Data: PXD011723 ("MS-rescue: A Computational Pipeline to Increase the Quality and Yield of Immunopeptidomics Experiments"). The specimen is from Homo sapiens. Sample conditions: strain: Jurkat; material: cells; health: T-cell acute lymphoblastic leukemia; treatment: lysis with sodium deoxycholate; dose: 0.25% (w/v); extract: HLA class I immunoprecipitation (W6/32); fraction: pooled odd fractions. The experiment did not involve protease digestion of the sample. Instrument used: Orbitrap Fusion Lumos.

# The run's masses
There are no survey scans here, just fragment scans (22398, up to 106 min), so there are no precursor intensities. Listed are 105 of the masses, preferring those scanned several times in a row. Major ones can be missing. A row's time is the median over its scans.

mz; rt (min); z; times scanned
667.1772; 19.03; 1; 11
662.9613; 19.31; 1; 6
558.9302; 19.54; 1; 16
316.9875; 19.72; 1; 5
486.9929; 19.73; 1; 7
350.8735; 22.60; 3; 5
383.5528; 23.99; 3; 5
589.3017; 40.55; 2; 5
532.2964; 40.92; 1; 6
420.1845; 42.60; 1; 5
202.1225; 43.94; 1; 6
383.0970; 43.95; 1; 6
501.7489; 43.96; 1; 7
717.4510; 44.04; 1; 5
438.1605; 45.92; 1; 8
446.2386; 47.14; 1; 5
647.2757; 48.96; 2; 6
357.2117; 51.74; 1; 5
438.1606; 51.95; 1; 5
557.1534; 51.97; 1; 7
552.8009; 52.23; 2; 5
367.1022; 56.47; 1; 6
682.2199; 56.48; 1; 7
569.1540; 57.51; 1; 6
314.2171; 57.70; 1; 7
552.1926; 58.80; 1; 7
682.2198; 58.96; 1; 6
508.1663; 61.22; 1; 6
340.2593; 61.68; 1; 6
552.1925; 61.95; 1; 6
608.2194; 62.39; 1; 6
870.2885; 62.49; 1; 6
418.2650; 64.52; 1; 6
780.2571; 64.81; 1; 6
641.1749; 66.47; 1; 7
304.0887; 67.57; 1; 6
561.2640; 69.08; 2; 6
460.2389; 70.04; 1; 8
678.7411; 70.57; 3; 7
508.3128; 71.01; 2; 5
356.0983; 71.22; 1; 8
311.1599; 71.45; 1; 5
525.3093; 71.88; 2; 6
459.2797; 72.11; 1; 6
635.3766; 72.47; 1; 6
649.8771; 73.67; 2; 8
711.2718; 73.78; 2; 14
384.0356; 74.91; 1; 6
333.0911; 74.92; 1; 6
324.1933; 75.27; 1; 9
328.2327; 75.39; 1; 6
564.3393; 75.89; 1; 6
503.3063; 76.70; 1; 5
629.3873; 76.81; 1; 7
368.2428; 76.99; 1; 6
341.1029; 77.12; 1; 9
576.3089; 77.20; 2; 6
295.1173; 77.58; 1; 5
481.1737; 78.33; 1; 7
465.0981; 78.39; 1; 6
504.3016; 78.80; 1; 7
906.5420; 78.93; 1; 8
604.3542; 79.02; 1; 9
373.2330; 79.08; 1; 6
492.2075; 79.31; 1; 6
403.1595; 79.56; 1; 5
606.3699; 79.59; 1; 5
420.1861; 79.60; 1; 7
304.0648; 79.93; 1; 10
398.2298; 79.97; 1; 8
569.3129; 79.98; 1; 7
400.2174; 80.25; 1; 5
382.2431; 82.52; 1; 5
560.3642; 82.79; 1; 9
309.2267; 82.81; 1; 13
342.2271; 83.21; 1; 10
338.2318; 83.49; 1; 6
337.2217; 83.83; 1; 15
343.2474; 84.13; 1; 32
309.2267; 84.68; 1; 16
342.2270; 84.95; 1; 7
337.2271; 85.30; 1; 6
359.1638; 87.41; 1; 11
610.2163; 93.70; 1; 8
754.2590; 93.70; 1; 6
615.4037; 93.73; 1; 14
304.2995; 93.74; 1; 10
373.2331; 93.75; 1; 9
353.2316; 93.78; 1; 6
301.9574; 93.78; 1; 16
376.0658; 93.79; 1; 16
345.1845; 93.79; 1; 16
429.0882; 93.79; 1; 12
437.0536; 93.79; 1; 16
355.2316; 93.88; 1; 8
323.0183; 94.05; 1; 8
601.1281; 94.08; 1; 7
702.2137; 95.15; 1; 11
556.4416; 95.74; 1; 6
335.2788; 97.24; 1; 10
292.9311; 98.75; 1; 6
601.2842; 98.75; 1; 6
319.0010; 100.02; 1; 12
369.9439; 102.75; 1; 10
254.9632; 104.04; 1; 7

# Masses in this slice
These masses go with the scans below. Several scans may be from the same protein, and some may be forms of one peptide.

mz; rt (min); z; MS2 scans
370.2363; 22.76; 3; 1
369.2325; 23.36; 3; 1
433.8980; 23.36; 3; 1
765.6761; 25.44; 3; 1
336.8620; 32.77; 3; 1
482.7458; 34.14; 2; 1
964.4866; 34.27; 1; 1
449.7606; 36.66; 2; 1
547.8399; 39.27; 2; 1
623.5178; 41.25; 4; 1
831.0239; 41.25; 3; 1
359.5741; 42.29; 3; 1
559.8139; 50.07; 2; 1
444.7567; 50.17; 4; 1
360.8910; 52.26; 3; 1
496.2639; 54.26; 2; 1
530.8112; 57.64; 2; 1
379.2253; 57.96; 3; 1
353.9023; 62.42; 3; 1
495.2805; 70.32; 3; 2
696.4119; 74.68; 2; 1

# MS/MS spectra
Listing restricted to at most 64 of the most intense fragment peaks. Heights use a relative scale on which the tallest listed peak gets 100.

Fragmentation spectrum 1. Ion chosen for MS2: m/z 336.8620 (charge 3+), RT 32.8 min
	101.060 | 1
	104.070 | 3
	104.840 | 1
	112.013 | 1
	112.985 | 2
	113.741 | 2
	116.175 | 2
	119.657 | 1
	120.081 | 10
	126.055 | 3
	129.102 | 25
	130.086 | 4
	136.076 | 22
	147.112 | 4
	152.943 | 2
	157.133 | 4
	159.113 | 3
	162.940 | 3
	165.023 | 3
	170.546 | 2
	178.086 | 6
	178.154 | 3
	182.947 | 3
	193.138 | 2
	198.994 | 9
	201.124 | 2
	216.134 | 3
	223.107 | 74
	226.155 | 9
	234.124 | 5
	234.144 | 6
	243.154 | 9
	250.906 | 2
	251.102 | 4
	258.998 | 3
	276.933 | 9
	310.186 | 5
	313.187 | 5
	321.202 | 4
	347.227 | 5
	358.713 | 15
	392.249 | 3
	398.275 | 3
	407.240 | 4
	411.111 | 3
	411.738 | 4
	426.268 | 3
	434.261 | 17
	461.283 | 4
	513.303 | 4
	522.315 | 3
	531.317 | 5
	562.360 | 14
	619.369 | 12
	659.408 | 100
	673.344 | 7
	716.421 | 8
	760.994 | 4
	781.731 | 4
Peptide call: VSYPKSLSK
P(correct): 99%
Next best: none in contention
From: Protein kinase C alpha type (PRKCA, P17252)
Assignments:
129.10,y1-H2O
130.09,y1-NH3
136.08,immonium Y
147.11,y1
159.11,a2
216.13,y2-H2O
234.14,y2
313.19,int(PKS)
321.20,y6-H2O^2+
347.23,y3
411.74,y7^2+
426.27,int(PKSL)
434.26,y4
513.30,int(PKSLS)
562.36,y5
659.41,y6

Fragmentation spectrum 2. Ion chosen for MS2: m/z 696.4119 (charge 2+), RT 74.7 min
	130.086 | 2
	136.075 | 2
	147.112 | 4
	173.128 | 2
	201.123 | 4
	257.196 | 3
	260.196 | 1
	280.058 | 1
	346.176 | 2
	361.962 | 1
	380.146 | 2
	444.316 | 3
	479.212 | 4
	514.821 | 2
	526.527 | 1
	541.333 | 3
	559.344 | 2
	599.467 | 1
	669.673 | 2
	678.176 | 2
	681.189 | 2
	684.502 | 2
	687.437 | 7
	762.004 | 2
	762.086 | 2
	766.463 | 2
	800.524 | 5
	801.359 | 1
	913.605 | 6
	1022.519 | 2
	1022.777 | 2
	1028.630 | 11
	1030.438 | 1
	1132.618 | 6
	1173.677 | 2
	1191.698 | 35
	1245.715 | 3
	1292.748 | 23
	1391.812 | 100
Peptide call: VTYDLIKDALLK
P(correct): 99%
Next best: none in contention
From: Dicarboxylate carrier SLC25A8 (UCP2, P55851)
Assignments:
130.09,y1-NH3
136.08,immonium Y
147.11,y1
173.13,a2
201.12,b2
260.20,y2
346.18,b3-H2O
380.15,int(TYD)
444.32,y4
479.21,b4
514.82,y9^2+
541.33,y5-H2O
559.34,y5
687.44,y6
800.52,y7
913.61,y8
1028.63,y9
1132.62,b10
1173.68,y10-H2O
1191.70,y10
1245.72,b11
1292.75,y11
1391.81,prec

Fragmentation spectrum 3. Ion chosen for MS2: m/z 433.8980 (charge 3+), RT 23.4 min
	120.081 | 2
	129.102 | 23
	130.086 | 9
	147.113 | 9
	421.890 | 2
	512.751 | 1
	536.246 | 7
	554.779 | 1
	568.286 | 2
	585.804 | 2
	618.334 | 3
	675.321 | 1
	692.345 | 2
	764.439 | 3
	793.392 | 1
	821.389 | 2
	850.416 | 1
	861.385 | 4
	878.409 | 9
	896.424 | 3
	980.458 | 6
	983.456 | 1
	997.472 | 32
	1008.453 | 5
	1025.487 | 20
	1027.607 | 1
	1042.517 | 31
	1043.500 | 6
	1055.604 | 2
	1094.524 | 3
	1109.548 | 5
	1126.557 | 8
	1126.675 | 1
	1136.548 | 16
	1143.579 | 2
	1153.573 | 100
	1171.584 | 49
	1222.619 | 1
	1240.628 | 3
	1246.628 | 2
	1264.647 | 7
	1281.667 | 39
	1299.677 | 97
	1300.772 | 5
Peptide call: RTYDREGFKK
P(correct): 99%
Next best: none in contention
From: Diphosphoinositol polyphosphate phosphohydrolase 2 (NUDT4, Q9NZJ9) (or a close relative)
Assignments:
120.08,immonium F
129.10,y1-H2O
130.09,y1-NH3
147.11,y1
536.25,b4
568.29,b9-H2O^2+
675.32,b5-NH3
692.35,b5
764.44,y6
793.39,a6
821.39,b6
850.42,a7
861.39,b7-NH3
878.41,b7
1008.45,b8-NH3
1025.49,b8
1126.56,y9-NH3
1136.55,b9-NH3
1143.58,y9
1153.57,b9
1299.68,prec

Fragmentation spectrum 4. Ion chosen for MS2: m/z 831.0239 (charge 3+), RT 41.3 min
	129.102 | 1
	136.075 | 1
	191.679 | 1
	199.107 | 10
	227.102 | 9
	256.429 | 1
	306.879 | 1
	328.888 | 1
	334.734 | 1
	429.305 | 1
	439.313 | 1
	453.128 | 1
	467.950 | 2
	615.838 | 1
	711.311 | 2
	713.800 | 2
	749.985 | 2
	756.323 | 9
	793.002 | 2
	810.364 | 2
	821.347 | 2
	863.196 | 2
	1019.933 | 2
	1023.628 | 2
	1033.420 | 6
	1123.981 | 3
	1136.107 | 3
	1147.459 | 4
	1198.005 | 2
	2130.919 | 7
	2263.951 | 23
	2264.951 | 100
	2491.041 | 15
Peptide call: PEPEDENLYEKNPDSHGYDKD
P(correct): 90%
Next best: none in contention
From: NADH dehydrogenase [ubiquinone] 1 beta subcomplex subunit 11, mitochondrial (NDUFB11, Q9NX14)
Assignments:
136.08,immonium Y
199.11,a2
227.10,b2
821.35,y7
1019.93,y17^2+
1033.42,y9
1123.98,y19-H2O^2+
1147.46,y10
2264.95,y19
2491.04,prec

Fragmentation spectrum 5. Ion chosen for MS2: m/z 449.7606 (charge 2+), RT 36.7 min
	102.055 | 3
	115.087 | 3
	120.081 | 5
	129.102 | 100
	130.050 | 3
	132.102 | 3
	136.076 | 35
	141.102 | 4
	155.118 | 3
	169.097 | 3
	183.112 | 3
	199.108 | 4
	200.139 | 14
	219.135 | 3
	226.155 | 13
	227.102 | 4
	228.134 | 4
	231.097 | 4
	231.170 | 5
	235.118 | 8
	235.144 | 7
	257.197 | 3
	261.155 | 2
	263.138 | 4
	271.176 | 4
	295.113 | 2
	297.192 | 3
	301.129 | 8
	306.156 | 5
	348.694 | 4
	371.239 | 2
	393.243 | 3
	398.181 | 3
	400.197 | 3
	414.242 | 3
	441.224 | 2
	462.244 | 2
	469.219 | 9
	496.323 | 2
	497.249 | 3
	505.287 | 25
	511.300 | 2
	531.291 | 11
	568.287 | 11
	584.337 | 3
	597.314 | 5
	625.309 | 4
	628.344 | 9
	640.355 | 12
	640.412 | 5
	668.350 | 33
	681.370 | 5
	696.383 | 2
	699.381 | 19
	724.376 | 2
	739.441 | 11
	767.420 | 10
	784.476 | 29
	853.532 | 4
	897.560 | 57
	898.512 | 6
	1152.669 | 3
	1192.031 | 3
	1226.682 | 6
Peptide call: AKAPHYVL
P(correct): 99%
Next best: none in contention
From: Nuclear factor of activated T-cells 5 (NFAT5, O94916)
Assignments:
132.10,y1
136.08,immonium Y
183.11,b2-NH3
200.14,b2
231.17,y2
271.18,b3
297.19,int(KAP)
306.16,int(APH)
398.18,int(PHY)
400.20,int(HYV)
414.24,y7^2+
469.22,int(APHY)
497.25,int(PHYV)
505.29,b5
531.29,y4
628.34,y5
640.36,a6
668.35,b6
699.38,y6
767.42,b7
898.51,prec

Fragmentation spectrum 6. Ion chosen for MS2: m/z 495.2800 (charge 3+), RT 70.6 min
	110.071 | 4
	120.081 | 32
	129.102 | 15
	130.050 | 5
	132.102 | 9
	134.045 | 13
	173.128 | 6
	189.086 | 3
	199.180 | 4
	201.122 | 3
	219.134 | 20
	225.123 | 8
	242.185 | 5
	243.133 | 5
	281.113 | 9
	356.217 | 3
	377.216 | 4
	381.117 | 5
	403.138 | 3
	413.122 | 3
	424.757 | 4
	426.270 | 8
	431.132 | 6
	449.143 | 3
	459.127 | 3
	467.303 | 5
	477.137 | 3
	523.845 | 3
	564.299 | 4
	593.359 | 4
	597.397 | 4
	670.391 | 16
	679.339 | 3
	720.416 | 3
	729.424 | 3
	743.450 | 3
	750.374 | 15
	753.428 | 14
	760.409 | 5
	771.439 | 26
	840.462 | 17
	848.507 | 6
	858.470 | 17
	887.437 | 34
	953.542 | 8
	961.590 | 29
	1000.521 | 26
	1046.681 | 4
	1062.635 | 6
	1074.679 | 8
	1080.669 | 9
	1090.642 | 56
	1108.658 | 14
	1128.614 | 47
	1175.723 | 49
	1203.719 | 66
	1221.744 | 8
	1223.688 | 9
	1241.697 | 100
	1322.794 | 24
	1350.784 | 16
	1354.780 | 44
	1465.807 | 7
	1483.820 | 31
Peptide call: (+42.01)-SILKIHAREIFD
P(correct): 99%
Next best: none in contention
From: Alpha-enolase (ENO1, P06733)
Assignments:
110.07,immonium H
120.08,immonium F
130.05,b1
134.05,y1
225.12,b2-H2O
242.19,int(LK)
243.13,b2
281.11,y2
356.22,b3
593.36,b10-H2O^2+
597.40,b5
679.34,y5
750.37,y6
887.44,y7
961.59,b8
1000.52,y8
1062.64,a9
1090.64,b9
1128.61,y9
1175.72,a10
1203.72,b10
1223.69,y10-H2O
1241.70,y10
1322.79,a11
1350.78,b11
1354.78,y11
1483.82,prec

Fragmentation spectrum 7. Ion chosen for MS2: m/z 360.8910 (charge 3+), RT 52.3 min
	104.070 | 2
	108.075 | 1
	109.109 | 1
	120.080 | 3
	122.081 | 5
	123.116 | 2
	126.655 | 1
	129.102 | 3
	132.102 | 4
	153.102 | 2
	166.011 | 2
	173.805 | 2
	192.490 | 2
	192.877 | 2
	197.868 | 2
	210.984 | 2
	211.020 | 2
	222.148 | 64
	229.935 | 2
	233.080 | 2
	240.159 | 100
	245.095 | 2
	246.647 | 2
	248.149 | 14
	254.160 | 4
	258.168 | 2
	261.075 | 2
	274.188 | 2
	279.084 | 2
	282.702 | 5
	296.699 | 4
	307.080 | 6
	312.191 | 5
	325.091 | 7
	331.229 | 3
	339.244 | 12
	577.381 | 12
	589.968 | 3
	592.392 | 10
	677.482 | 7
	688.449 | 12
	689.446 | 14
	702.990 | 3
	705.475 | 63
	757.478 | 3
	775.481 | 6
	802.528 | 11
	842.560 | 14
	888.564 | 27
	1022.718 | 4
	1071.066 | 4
Peptide call: KPRPIIPM(+15.99)L
P(correct): 99%
Next best: none in contention
From: Lysine-specific demethylase 4B (KDM4B, O94953)
Assignments:
132.10,y1
240.16,b4^2+
245.10,int(PM(+15.99))
254.16,int(PR)
296.70,b5^2+
312.19,y3-CH4SO
577.38,int(PRPII)
592.39,b5
677.48,a6
688.45,b6-NH3
705.48,b6
802.53,b7
888.56,y8-CH4SO

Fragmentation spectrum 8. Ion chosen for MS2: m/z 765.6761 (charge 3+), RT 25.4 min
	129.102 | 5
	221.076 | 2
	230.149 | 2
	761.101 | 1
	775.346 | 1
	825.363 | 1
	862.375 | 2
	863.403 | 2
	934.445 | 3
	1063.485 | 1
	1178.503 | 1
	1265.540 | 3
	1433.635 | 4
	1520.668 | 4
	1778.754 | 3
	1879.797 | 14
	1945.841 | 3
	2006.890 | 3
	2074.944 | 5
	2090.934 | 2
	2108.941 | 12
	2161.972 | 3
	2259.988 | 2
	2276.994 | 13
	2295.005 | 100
Peptide call: GETKTEESPASDEAGEKEAKSD
P(correct): 99%
Next best: none in contention
From: Non-histone chromosomal protein HMG-14 (HMGN1, P05114)
Assignments:
221.08,y2
775.35,b7
825.36,y16^2+
862.38,b8
863.40,y8
934.45,y9
1063.49,y10
1178.50,y11
1265.54,y12
1433.64,y14
1520.67,y15
1778.75,y17
1879.80,y18
2074.94,b20
2090.93,y20-H2O
2108.94,y20
2161.97,b21
2295.01,prec

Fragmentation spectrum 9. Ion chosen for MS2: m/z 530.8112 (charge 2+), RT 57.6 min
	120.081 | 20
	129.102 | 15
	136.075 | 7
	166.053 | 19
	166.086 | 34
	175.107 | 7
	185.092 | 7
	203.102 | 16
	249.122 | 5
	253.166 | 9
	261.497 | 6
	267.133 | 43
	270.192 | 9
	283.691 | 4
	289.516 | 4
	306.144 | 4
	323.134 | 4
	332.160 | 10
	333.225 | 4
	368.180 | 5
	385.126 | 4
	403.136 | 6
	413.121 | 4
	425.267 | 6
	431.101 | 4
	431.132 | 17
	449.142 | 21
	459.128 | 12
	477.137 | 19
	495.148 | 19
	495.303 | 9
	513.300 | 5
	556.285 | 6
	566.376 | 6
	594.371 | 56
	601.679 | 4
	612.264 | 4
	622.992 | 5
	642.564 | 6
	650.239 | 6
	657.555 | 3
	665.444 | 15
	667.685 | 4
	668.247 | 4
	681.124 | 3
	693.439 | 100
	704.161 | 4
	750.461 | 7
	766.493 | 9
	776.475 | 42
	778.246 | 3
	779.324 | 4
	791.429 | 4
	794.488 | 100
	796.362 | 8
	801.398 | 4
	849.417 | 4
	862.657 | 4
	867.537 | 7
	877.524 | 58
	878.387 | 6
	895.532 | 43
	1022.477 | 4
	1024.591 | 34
Peptide call: IRPQVVTTF
P(correct): 99%
Next best: none in contention
From: Cleavage and polyadenylation specificity factor subunit 1 (CPSF1, Q10570)
Assignments:
120.08,immonium F
166.09,y1
175.11,int(TT-CO)
185.09,int(TT-H2O)
203.10,int(TT)
249.12,y2-H2O
253.17,b2-NH3
267.13,y2
270.19,b2
368.18,y3
495.30,b4
566.38,a5
594.37,b5
665.44,a6
693.44,b6
766.49,a7
776.48,b7-H2O
791.43,y7
794.49,b7
867.54,a8
877.52,b8-H2O
895.53,b8

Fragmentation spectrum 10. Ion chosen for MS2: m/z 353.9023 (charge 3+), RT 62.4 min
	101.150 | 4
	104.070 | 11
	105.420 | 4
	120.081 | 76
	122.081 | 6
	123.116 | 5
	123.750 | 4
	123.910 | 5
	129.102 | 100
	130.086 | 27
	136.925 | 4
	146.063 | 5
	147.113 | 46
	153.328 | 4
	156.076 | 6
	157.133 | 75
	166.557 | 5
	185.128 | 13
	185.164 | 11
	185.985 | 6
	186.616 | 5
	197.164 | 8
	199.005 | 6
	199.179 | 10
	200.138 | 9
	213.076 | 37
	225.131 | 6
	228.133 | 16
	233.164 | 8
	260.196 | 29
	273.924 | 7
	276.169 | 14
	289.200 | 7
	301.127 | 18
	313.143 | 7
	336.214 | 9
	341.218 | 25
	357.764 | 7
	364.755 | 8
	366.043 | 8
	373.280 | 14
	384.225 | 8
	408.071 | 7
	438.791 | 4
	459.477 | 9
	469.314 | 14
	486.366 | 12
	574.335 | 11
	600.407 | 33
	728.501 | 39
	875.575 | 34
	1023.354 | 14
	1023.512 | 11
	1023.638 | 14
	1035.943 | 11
Peptide call: ALFKNLLLK
P(correct): 99%
Next best: none in contention
From: Signal transducer and activator of transcription 6 (STAT6, P42226)
Assignments:
120.08,immonium F
129.10,y1-H2O
130.09,y1-NH3
147.11,y1
157.13,a2
185.13,b2
200.14,int(NL-CO)
228.13,int(NL)
260.20,y2
276.17,int(FK)
341.22,int(NLL)
364.76,y6^2+
373.28,y3
469.31,int(KNLL)
486.37,y4
574.34,b5
600.41,y5
728.50,y6
875.58,y7

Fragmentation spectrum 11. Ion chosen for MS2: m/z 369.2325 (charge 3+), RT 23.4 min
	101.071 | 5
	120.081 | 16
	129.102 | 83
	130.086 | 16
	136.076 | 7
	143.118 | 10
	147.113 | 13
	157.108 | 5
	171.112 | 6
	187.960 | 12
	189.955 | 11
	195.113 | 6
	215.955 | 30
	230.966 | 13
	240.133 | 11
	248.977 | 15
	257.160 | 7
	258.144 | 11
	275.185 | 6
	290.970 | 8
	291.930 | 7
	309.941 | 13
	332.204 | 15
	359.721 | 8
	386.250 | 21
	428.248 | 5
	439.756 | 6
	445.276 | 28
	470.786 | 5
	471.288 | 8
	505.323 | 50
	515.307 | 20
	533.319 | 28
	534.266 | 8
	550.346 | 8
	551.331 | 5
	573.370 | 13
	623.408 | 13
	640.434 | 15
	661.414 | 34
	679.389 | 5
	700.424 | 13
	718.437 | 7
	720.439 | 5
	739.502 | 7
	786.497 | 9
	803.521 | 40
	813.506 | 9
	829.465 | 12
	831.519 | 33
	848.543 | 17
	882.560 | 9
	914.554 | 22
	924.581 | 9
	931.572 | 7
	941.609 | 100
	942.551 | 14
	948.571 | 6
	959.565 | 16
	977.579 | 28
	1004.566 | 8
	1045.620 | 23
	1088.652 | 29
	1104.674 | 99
Peptide call: RTKFKGLQK
P(correct): 99%
Next best: none in contention
From: Zinc finger and SCAN domain-containing protein 29 (ZSCAN29, Q8IWY8)
Assignments:
101.07,immonium Q
120.08,immonium F
129.10,y1-H2O
130.09,y1-NH3
147.11,y1
257.16,y2-H2O
258.14,y2-NH3
359.72,b6^2+
386.25,b3
428.25,y4-NH3
445.28,y4
471.29,b8-H2O^2+
505.32,a4
515.31,b4-H2O
533.32,b4
573.37,y5
661.41,b5
700.42,b6-H2O
718.44,b6
720.44,y6
803.52,a7
813.51,b7-H2O
831.52,b7
931.57,y8-H2O
942.55,b8-NH3

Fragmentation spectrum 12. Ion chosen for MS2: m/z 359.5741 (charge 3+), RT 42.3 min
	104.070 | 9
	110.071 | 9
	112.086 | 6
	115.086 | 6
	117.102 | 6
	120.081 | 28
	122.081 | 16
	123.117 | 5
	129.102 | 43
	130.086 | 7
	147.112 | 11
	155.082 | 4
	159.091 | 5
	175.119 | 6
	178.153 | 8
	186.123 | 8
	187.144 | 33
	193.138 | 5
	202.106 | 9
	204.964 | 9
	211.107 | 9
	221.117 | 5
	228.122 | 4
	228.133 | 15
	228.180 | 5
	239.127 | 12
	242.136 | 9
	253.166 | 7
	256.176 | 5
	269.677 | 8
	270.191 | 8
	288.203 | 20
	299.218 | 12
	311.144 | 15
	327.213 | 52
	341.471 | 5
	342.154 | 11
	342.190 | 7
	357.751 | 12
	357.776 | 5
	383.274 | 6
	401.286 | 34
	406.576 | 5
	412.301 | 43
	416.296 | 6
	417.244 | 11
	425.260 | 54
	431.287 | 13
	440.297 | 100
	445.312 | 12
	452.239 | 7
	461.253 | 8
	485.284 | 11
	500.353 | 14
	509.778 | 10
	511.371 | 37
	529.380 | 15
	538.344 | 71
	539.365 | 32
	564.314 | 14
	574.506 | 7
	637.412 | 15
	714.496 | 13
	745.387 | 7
Peptide call: RVALVLLRH
P(correct): 99%
Next best: none in contention
From: TBC1 domain family member 10B (TBC1D10B, Q4KMP7)
Assignments:
110.07,immonium H
112.09,immonium R-NH3
120.08,b2-NH3^2+
228.18,a2
256.18,b2
269.68,y4^2+
270.19,int(LR)
299.22,a3
327.21,b3
383.27,int(LLR)
412.30,a4
425.26,y3
440.30,b4
511.37,a5
538.34,y4
539.37,b5
637.41,y5

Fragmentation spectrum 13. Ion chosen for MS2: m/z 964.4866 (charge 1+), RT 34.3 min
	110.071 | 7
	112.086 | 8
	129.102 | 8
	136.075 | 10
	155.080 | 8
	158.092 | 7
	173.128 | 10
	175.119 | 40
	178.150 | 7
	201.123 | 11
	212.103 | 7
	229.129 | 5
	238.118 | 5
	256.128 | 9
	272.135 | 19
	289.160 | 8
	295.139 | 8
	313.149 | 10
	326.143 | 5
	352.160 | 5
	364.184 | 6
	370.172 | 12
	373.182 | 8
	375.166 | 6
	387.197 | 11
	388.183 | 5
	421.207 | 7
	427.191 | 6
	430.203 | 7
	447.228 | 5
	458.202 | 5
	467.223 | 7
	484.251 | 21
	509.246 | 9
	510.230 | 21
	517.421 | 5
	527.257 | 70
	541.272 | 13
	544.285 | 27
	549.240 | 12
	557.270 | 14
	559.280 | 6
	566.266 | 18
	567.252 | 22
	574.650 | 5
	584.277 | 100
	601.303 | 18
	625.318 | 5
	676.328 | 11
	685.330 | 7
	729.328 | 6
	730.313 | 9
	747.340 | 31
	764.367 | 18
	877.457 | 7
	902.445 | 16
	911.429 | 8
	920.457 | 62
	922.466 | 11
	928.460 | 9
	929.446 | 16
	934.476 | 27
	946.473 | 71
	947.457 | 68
Peptide call: SLYGPGTNR
P(correct): 99%
Next best: none in contention
From: U3 small nucleolar RNA-associated protein NOL7 (NOL7, Q9UMY1)
Assignments:
112.09,immonium R-NH3
136.08,immonium Y
155.08,int(GP)
173.13,a2
175.12,y1
201.12,b2
212.10,int(GPG)
238.12,int(PGT-H2O)
256.13,int(PGT)
289.16,y2
313.15,int(GPGT)
364.18,b3
370.17,int(PGTN)
375.17,int(YGPG)
421.21,b4
430.20,y4-NH3
447.23,y4
527.26,y5-NH3
544.29,y5
557.27,b6-H2O
584.28,y6-NH3
601.30,y6
676.33,b7
747.34,y7-NH3
764.37,y7
877.46,y8
946.47,prec-H2O
947.46,prec-NH3

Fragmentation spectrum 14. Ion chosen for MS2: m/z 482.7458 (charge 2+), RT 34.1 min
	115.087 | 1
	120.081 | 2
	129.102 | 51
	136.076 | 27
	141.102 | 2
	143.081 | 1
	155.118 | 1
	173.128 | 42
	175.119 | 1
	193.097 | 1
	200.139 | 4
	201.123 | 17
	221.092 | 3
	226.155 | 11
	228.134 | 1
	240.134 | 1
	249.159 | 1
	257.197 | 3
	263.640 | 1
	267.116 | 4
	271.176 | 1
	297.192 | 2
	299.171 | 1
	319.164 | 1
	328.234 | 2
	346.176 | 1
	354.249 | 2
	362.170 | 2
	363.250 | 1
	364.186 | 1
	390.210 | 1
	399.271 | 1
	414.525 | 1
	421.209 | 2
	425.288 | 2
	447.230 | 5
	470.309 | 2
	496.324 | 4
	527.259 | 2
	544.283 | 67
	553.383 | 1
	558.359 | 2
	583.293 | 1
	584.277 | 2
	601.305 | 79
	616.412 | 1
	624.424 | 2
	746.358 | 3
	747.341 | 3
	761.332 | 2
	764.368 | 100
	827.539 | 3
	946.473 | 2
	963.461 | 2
Same neutral mass as scan 13, at another charge and at about the same time. Recurring here: that scan's b2, b3, b4, y1, y4, y5, y6 and y7.
Peptide call: SLYGPGTNR
P(correct): 99%
Next best: none in contention
From: U3 small nucleolar RNA-associated protein NOL7 (NOL7, Q9UMY1)
Assignments:
136.08,immonium Y
173.13,a2
175.12,y1
193.10,int(YG-CO)
201.12,b2
221.09,int(YG)
263.64,y5-H2O^2+
346.18,b3-H2O
364.19,b3
390.21,y3
421.21,b4
447.23,y4
527.26,y5-NH3
544.28,y5
583.29,y6-H2O
584.28,y6-NH3
601.31,y6
746.36,y7-H2O
747.34,y7-NH3
764.37,y7

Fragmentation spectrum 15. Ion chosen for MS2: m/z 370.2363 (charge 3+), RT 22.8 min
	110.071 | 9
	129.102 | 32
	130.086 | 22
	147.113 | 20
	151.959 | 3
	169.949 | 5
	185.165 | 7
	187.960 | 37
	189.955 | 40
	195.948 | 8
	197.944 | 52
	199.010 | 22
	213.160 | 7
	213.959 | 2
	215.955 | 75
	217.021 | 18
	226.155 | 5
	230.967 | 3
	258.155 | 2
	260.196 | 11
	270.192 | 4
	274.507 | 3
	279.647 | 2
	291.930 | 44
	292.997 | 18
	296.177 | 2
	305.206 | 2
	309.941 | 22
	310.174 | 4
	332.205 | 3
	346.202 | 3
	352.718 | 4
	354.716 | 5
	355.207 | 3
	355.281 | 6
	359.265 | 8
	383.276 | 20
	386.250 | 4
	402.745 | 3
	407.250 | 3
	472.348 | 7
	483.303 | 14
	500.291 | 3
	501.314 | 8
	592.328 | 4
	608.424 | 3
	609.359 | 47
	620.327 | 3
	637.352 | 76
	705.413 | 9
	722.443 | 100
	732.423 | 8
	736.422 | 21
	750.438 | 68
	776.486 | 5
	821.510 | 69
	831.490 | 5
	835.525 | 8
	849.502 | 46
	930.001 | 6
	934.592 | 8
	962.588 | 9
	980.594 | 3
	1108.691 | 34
Peptide call: GTRKGHIVIK
P(correct): 99%
Next best: none in contention
From: Rap guanine nucleotide exchange factor 6 (RAPGEF6, Q8TEU7) (or a close relative)
Assignments:
110.07,immonium H
129.10,y1-H2O
130.09,y1-NH3
147.11,y1
260.20,y2
305.21,y5^2+
310.17,b6-H2O^2+
359.27,y3
386.25,int(TRK)
472.35,y4
500.29,b5
609.36,a6
620.33,b6-NH3
637.35,b6
722.44,a7
732.42,b7-H2O
750.44,b7
821.51,a8
831.49,b8-H2O
849.50,b8
934.59,a9
962.59,b9
1108.69,prec

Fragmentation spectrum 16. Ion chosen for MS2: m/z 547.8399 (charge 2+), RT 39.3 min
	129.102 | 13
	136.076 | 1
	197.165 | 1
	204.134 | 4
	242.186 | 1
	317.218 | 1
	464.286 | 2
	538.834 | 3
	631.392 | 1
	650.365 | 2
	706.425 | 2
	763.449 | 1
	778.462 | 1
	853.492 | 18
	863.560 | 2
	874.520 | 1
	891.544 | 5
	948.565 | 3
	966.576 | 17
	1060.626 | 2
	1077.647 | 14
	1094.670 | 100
Peptide call: KLFNKFIGK
P(correct): 99%
Next best: none in contention
From: Iron-responsive element-binding protein 2 (IREB2, P48200)
Assignments:
129.10,y1-H2O
204.13,y2
242.19,b2
317.22,y3
464.29,y4
538.83,prec-H2O^2+
631.39,b5
706.43,y6
778.46,b6
853.49,y7
874.52,b7-NH3
891.54,b7
948.57,b8
966.58,y8
1094.67,prec

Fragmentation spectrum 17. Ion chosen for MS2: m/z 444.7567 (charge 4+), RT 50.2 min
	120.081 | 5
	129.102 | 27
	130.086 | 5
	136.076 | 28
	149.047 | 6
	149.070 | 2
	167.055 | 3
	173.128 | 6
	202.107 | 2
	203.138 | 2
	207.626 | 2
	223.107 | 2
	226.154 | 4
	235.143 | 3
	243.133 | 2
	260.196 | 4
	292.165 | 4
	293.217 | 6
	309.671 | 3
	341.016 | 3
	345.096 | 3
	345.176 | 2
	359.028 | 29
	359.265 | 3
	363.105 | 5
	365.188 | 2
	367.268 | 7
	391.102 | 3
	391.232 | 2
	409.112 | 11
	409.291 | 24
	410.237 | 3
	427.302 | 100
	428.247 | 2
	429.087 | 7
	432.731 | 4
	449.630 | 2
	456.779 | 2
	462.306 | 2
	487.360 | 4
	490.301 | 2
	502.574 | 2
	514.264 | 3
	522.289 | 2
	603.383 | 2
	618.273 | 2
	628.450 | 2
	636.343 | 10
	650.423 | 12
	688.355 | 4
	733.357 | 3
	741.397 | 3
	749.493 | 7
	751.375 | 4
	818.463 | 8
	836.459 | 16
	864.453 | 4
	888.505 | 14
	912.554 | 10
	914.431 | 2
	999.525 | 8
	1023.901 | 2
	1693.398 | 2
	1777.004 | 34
Peptide call: RKESYSIYVYKVLK
P(correct): 99%
Next best: none in contention
From: Histone H2B type 2-E (H2BC21, Q16778) (or a close relative)
Assignments:
129.10,y1-H2O
130.09,y1-NH3
136.08,immonium Y
207.63,b3^2+
260.20,y2
359.27,y3
432.73,b7^2+
456.78,y7^2+
487.36,y4
514.26,b8^2+
650.42,y5
733.36,b6-H2O
749.49,y6
751.38,b6
836.46,a7
864.45,b7
888.51,prec^2+
912.55,y7

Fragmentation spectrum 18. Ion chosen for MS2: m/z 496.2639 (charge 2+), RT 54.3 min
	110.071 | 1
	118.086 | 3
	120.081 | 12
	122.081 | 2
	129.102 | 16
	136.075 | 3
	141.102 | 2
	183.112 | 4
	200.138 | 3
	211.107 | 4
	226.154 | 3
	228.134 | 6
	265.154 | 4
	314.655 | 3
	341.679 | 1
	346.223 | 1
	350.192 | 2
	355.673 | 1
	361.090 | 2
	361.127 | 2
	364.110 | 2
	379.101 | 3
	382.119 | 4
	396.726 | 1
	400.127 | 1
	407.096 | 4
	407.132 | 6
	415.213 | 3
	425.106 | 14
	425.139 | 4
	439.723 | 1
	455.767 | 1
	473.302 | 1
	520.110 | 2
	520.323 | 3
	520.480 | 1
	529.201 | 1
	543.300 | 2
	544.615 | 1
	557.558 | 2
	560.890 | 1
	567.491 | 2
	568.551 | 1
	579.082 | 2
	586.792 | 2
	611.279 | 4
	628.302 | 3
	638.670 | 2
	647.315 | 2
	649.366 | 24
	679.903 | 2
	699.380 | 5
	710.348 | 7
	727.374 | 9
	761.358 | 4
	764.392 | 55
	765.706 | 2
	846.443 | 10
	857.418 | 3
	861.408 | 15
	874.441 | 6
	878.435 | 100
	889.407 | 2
Peptide call: INDERVFV
P(correct): 99%
Next best: none in contention
From: Dolichyl-diphosphooligosaccharide--protein glycosyltransferase subunit STT3B (STT3B, Q8TCJ2)
Assignments:
118.09,y1
120.08,immonium F
200.14,a2
211.11,b2-NH3
228.13,b2
265.15,y2
314.66,b5^2+
355.67,b6-NH3^2+
439.72,y7^2+
520.32,y4
611.28,b5-NH3
628.30,b5
649.37,y5
699.38,a6
710.35,b6-NH3
727.37,b6
764.39,y6
846.44,a7
857.42,b7-NH3
861.41,y7-NH3
874.44,b7
878.44,y7

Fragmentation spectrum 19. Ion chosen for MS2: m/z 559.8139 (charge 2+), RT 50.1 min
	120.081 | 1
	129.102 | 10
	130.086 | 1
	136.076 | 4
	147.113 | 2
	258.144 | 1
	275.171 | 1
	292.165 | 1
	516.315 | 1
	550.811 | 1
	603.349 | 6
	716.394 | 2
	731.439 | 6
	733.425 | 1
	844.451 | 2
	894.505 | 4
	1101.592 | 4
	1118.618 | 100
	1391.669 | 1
Peptide call: (-17.03)-QLYKSLQQK
P(correct): 99%
Next best: none in contention
From: Apolipoprotein L6 (APOL6, Q9BWW8)
Assignments:
129.10,y1-H2O
130.09,y1-NH3
136.08,immonium Y
147.11,y1
258.14,y2-NH3
275.17,y2
516.32,y4
550.81,prec-H2O^2+
603.35,y5
716.39,b6
731.44,y6
844.45,b7
894.51,y7
1118.62,prec

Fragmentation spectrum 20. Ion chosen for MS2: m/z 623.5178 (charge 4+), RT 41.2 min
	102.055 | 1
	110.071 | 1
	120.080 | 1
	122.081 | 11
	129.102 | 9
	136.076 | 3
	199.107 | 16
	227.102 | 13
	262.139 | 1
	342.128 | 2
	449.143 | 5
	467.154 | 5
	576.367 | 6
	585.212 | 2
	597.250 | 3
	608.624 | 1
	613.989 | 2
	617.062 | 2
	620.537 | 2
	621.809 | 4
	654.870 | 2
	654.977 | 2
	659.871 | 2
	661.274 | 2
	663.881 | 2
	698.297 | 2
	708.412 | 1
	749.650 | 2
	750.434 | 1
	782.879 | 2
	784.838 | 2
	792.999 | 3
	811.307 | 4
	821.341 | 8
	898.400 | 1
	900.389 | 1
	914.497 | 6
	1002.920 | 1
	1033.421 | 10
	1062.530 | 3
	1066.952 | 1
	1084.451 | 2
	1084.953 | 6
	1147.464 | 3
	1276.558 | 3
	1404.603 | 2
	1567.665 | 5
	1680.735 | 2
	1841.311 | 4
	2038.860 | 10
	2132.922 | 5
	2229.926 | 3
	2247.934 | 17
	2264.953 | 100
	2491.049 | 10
Same neutral mass as scan 4, in a different charge state and at about the same time. The peaks in common include scan 4's b2, y7, y9, y10 and y19.
Peptide call: PEPEDENLYEKNPDSHGYDKD
P(correct): 99%
Next best: none in contention
From: NADH dehydrogenase [ubiquinone] 1 beta subcomplex subunit 11, mitochondrial (NDUFB11, Q9NX14)
Assignments:
102.06,immonium E
110.07,immonium H
136.08,immonium Y
199.11,a2
227.10,b2
262.14,y2
342.13,int(PED)
585.21,int(PEDEN)
597.25,y5
698.30,int(PEDENL)
811.31,b7
821.34,y7
1033.42,y9
1084.45,y18^2+
1147.46,y10
1404.60,y12
1567.67,y13
1680.74,y14
2038.86,y17
2229.93,b19
2247.93,y19-NH3
2264.95,y19
2491.05,prec

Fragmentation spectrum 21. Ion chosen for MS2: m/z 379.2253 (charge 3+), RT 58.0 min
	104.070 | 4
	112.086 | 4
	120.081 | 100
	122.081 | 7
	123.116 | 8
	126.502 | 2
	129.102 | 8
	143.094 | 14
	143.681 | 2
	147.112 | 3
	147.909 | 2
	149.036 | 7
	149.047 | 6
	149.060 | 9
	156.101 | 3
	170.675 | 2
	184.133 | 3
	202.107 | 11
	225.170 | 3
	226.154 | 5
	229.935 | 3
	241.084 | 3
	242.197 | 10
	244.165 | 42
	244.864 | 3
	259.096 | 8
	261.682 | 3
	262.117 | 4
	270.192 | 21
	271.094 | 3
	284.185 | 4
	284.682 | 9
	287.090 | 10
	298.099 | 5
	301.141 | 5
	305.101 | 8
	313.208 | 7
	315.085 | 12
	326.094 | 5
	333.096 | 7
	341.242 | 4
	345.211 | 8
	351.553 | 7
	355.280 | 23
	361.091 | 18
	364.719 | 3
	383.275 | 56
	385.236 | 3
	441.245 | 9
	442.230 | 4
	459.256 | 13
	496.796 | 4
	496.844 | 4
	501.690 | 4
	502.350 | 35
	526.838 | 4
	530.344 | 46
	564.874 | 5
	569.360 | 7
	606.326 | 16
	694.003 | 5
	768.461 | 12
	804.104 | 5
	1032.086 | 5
Peptide call: RILFFNTPK
P(correct): 99%
Next best: none in contention
From: 26S proteasome non-ATPase regulatory subunit 8 (PSMD8, P48556)
Assignments:
112.09,immonium R-NH3
120.08,immonium F
129.10,y1-H2O
147.11,y1
226.15,y2-H2O
242.20,a2
244.17,y2
262.12,int(FN)
270.19,b2
345.21,y3
355.28,a3
383.28,b3
441.25,y4-H2O
442.23,y4-NH3
459.26,y4
502.35,a4
530.34,b4
606.33,y5

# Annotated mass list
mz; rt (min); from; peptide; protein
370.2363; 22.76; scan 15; GTRKGHIVIK; RAPGEF6 (or a close relative)
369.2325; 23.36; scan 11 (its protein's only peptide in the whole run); RTKFKGLQK; ZSCAN29 (rests on one peptide)
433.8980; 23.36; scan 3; RTYDREGFKK; NUDT4 (or a close relative)
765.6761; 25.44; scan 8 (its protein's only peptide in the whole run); GETKTEESPASDEAGEKEAKSD; HMGN1 (rests on one peptide)
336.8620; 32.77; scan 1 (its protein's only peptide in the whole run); VSYPKSLSK; PRKCA (rests on one peptide)
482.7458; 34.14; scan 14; SLYGPGTNR; NOL7
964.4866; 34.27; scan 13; SLYGPGTNR; NOL7
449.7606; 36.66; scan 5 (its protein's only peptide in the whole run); AKAPHYVL; NFAT5 (rests on one peptide)
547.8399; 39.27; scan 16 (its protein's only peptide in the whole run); KLFNKFIGK; IREB2 (rests on one peptide)
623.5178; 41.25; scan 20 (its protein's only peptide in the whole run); PEPEDENLYEKNPDSHGYDKD; NDUFB11 (rests on one peptide)
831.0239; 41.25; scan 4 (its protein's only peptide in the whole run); PEPEDENLYEKNPDSHGYDKD; NDUFB11 (rests on one peptide)
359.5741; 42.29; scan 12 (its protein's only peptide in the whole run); RVALVLLRH; TBC1D10B (rests on one peptide)
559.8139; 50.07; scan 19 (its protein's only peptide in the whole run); (-17.03)-QLYKSLQQK; APOL6 (rests on one peptide)
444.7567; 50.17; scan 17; RKESYSIYVYKVLK; H2BC21 (or a close relative)
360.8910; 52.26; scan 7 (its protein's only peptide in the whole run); KPRPIIPM(+15.99)L; KDM4B (rests on one peptide)
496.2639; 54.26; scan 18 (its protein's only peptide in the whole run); INDERVFV; STT3B (rests on one peptide)
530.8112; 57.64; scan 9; IRPQVVTTF; CPSF1
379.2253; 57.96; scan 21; RILFFNTPK; PSMD8
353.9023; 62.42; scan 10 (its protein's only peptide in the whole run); ALFKNLLLK; STAT6 (rests on one peptide)
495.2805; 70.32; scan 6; (+42.01)-SILKIHAREIFD; ENO1
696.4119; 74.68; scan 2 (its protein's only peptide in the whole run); VTYDLIKDALLK; UCP2 (rests on one peptide)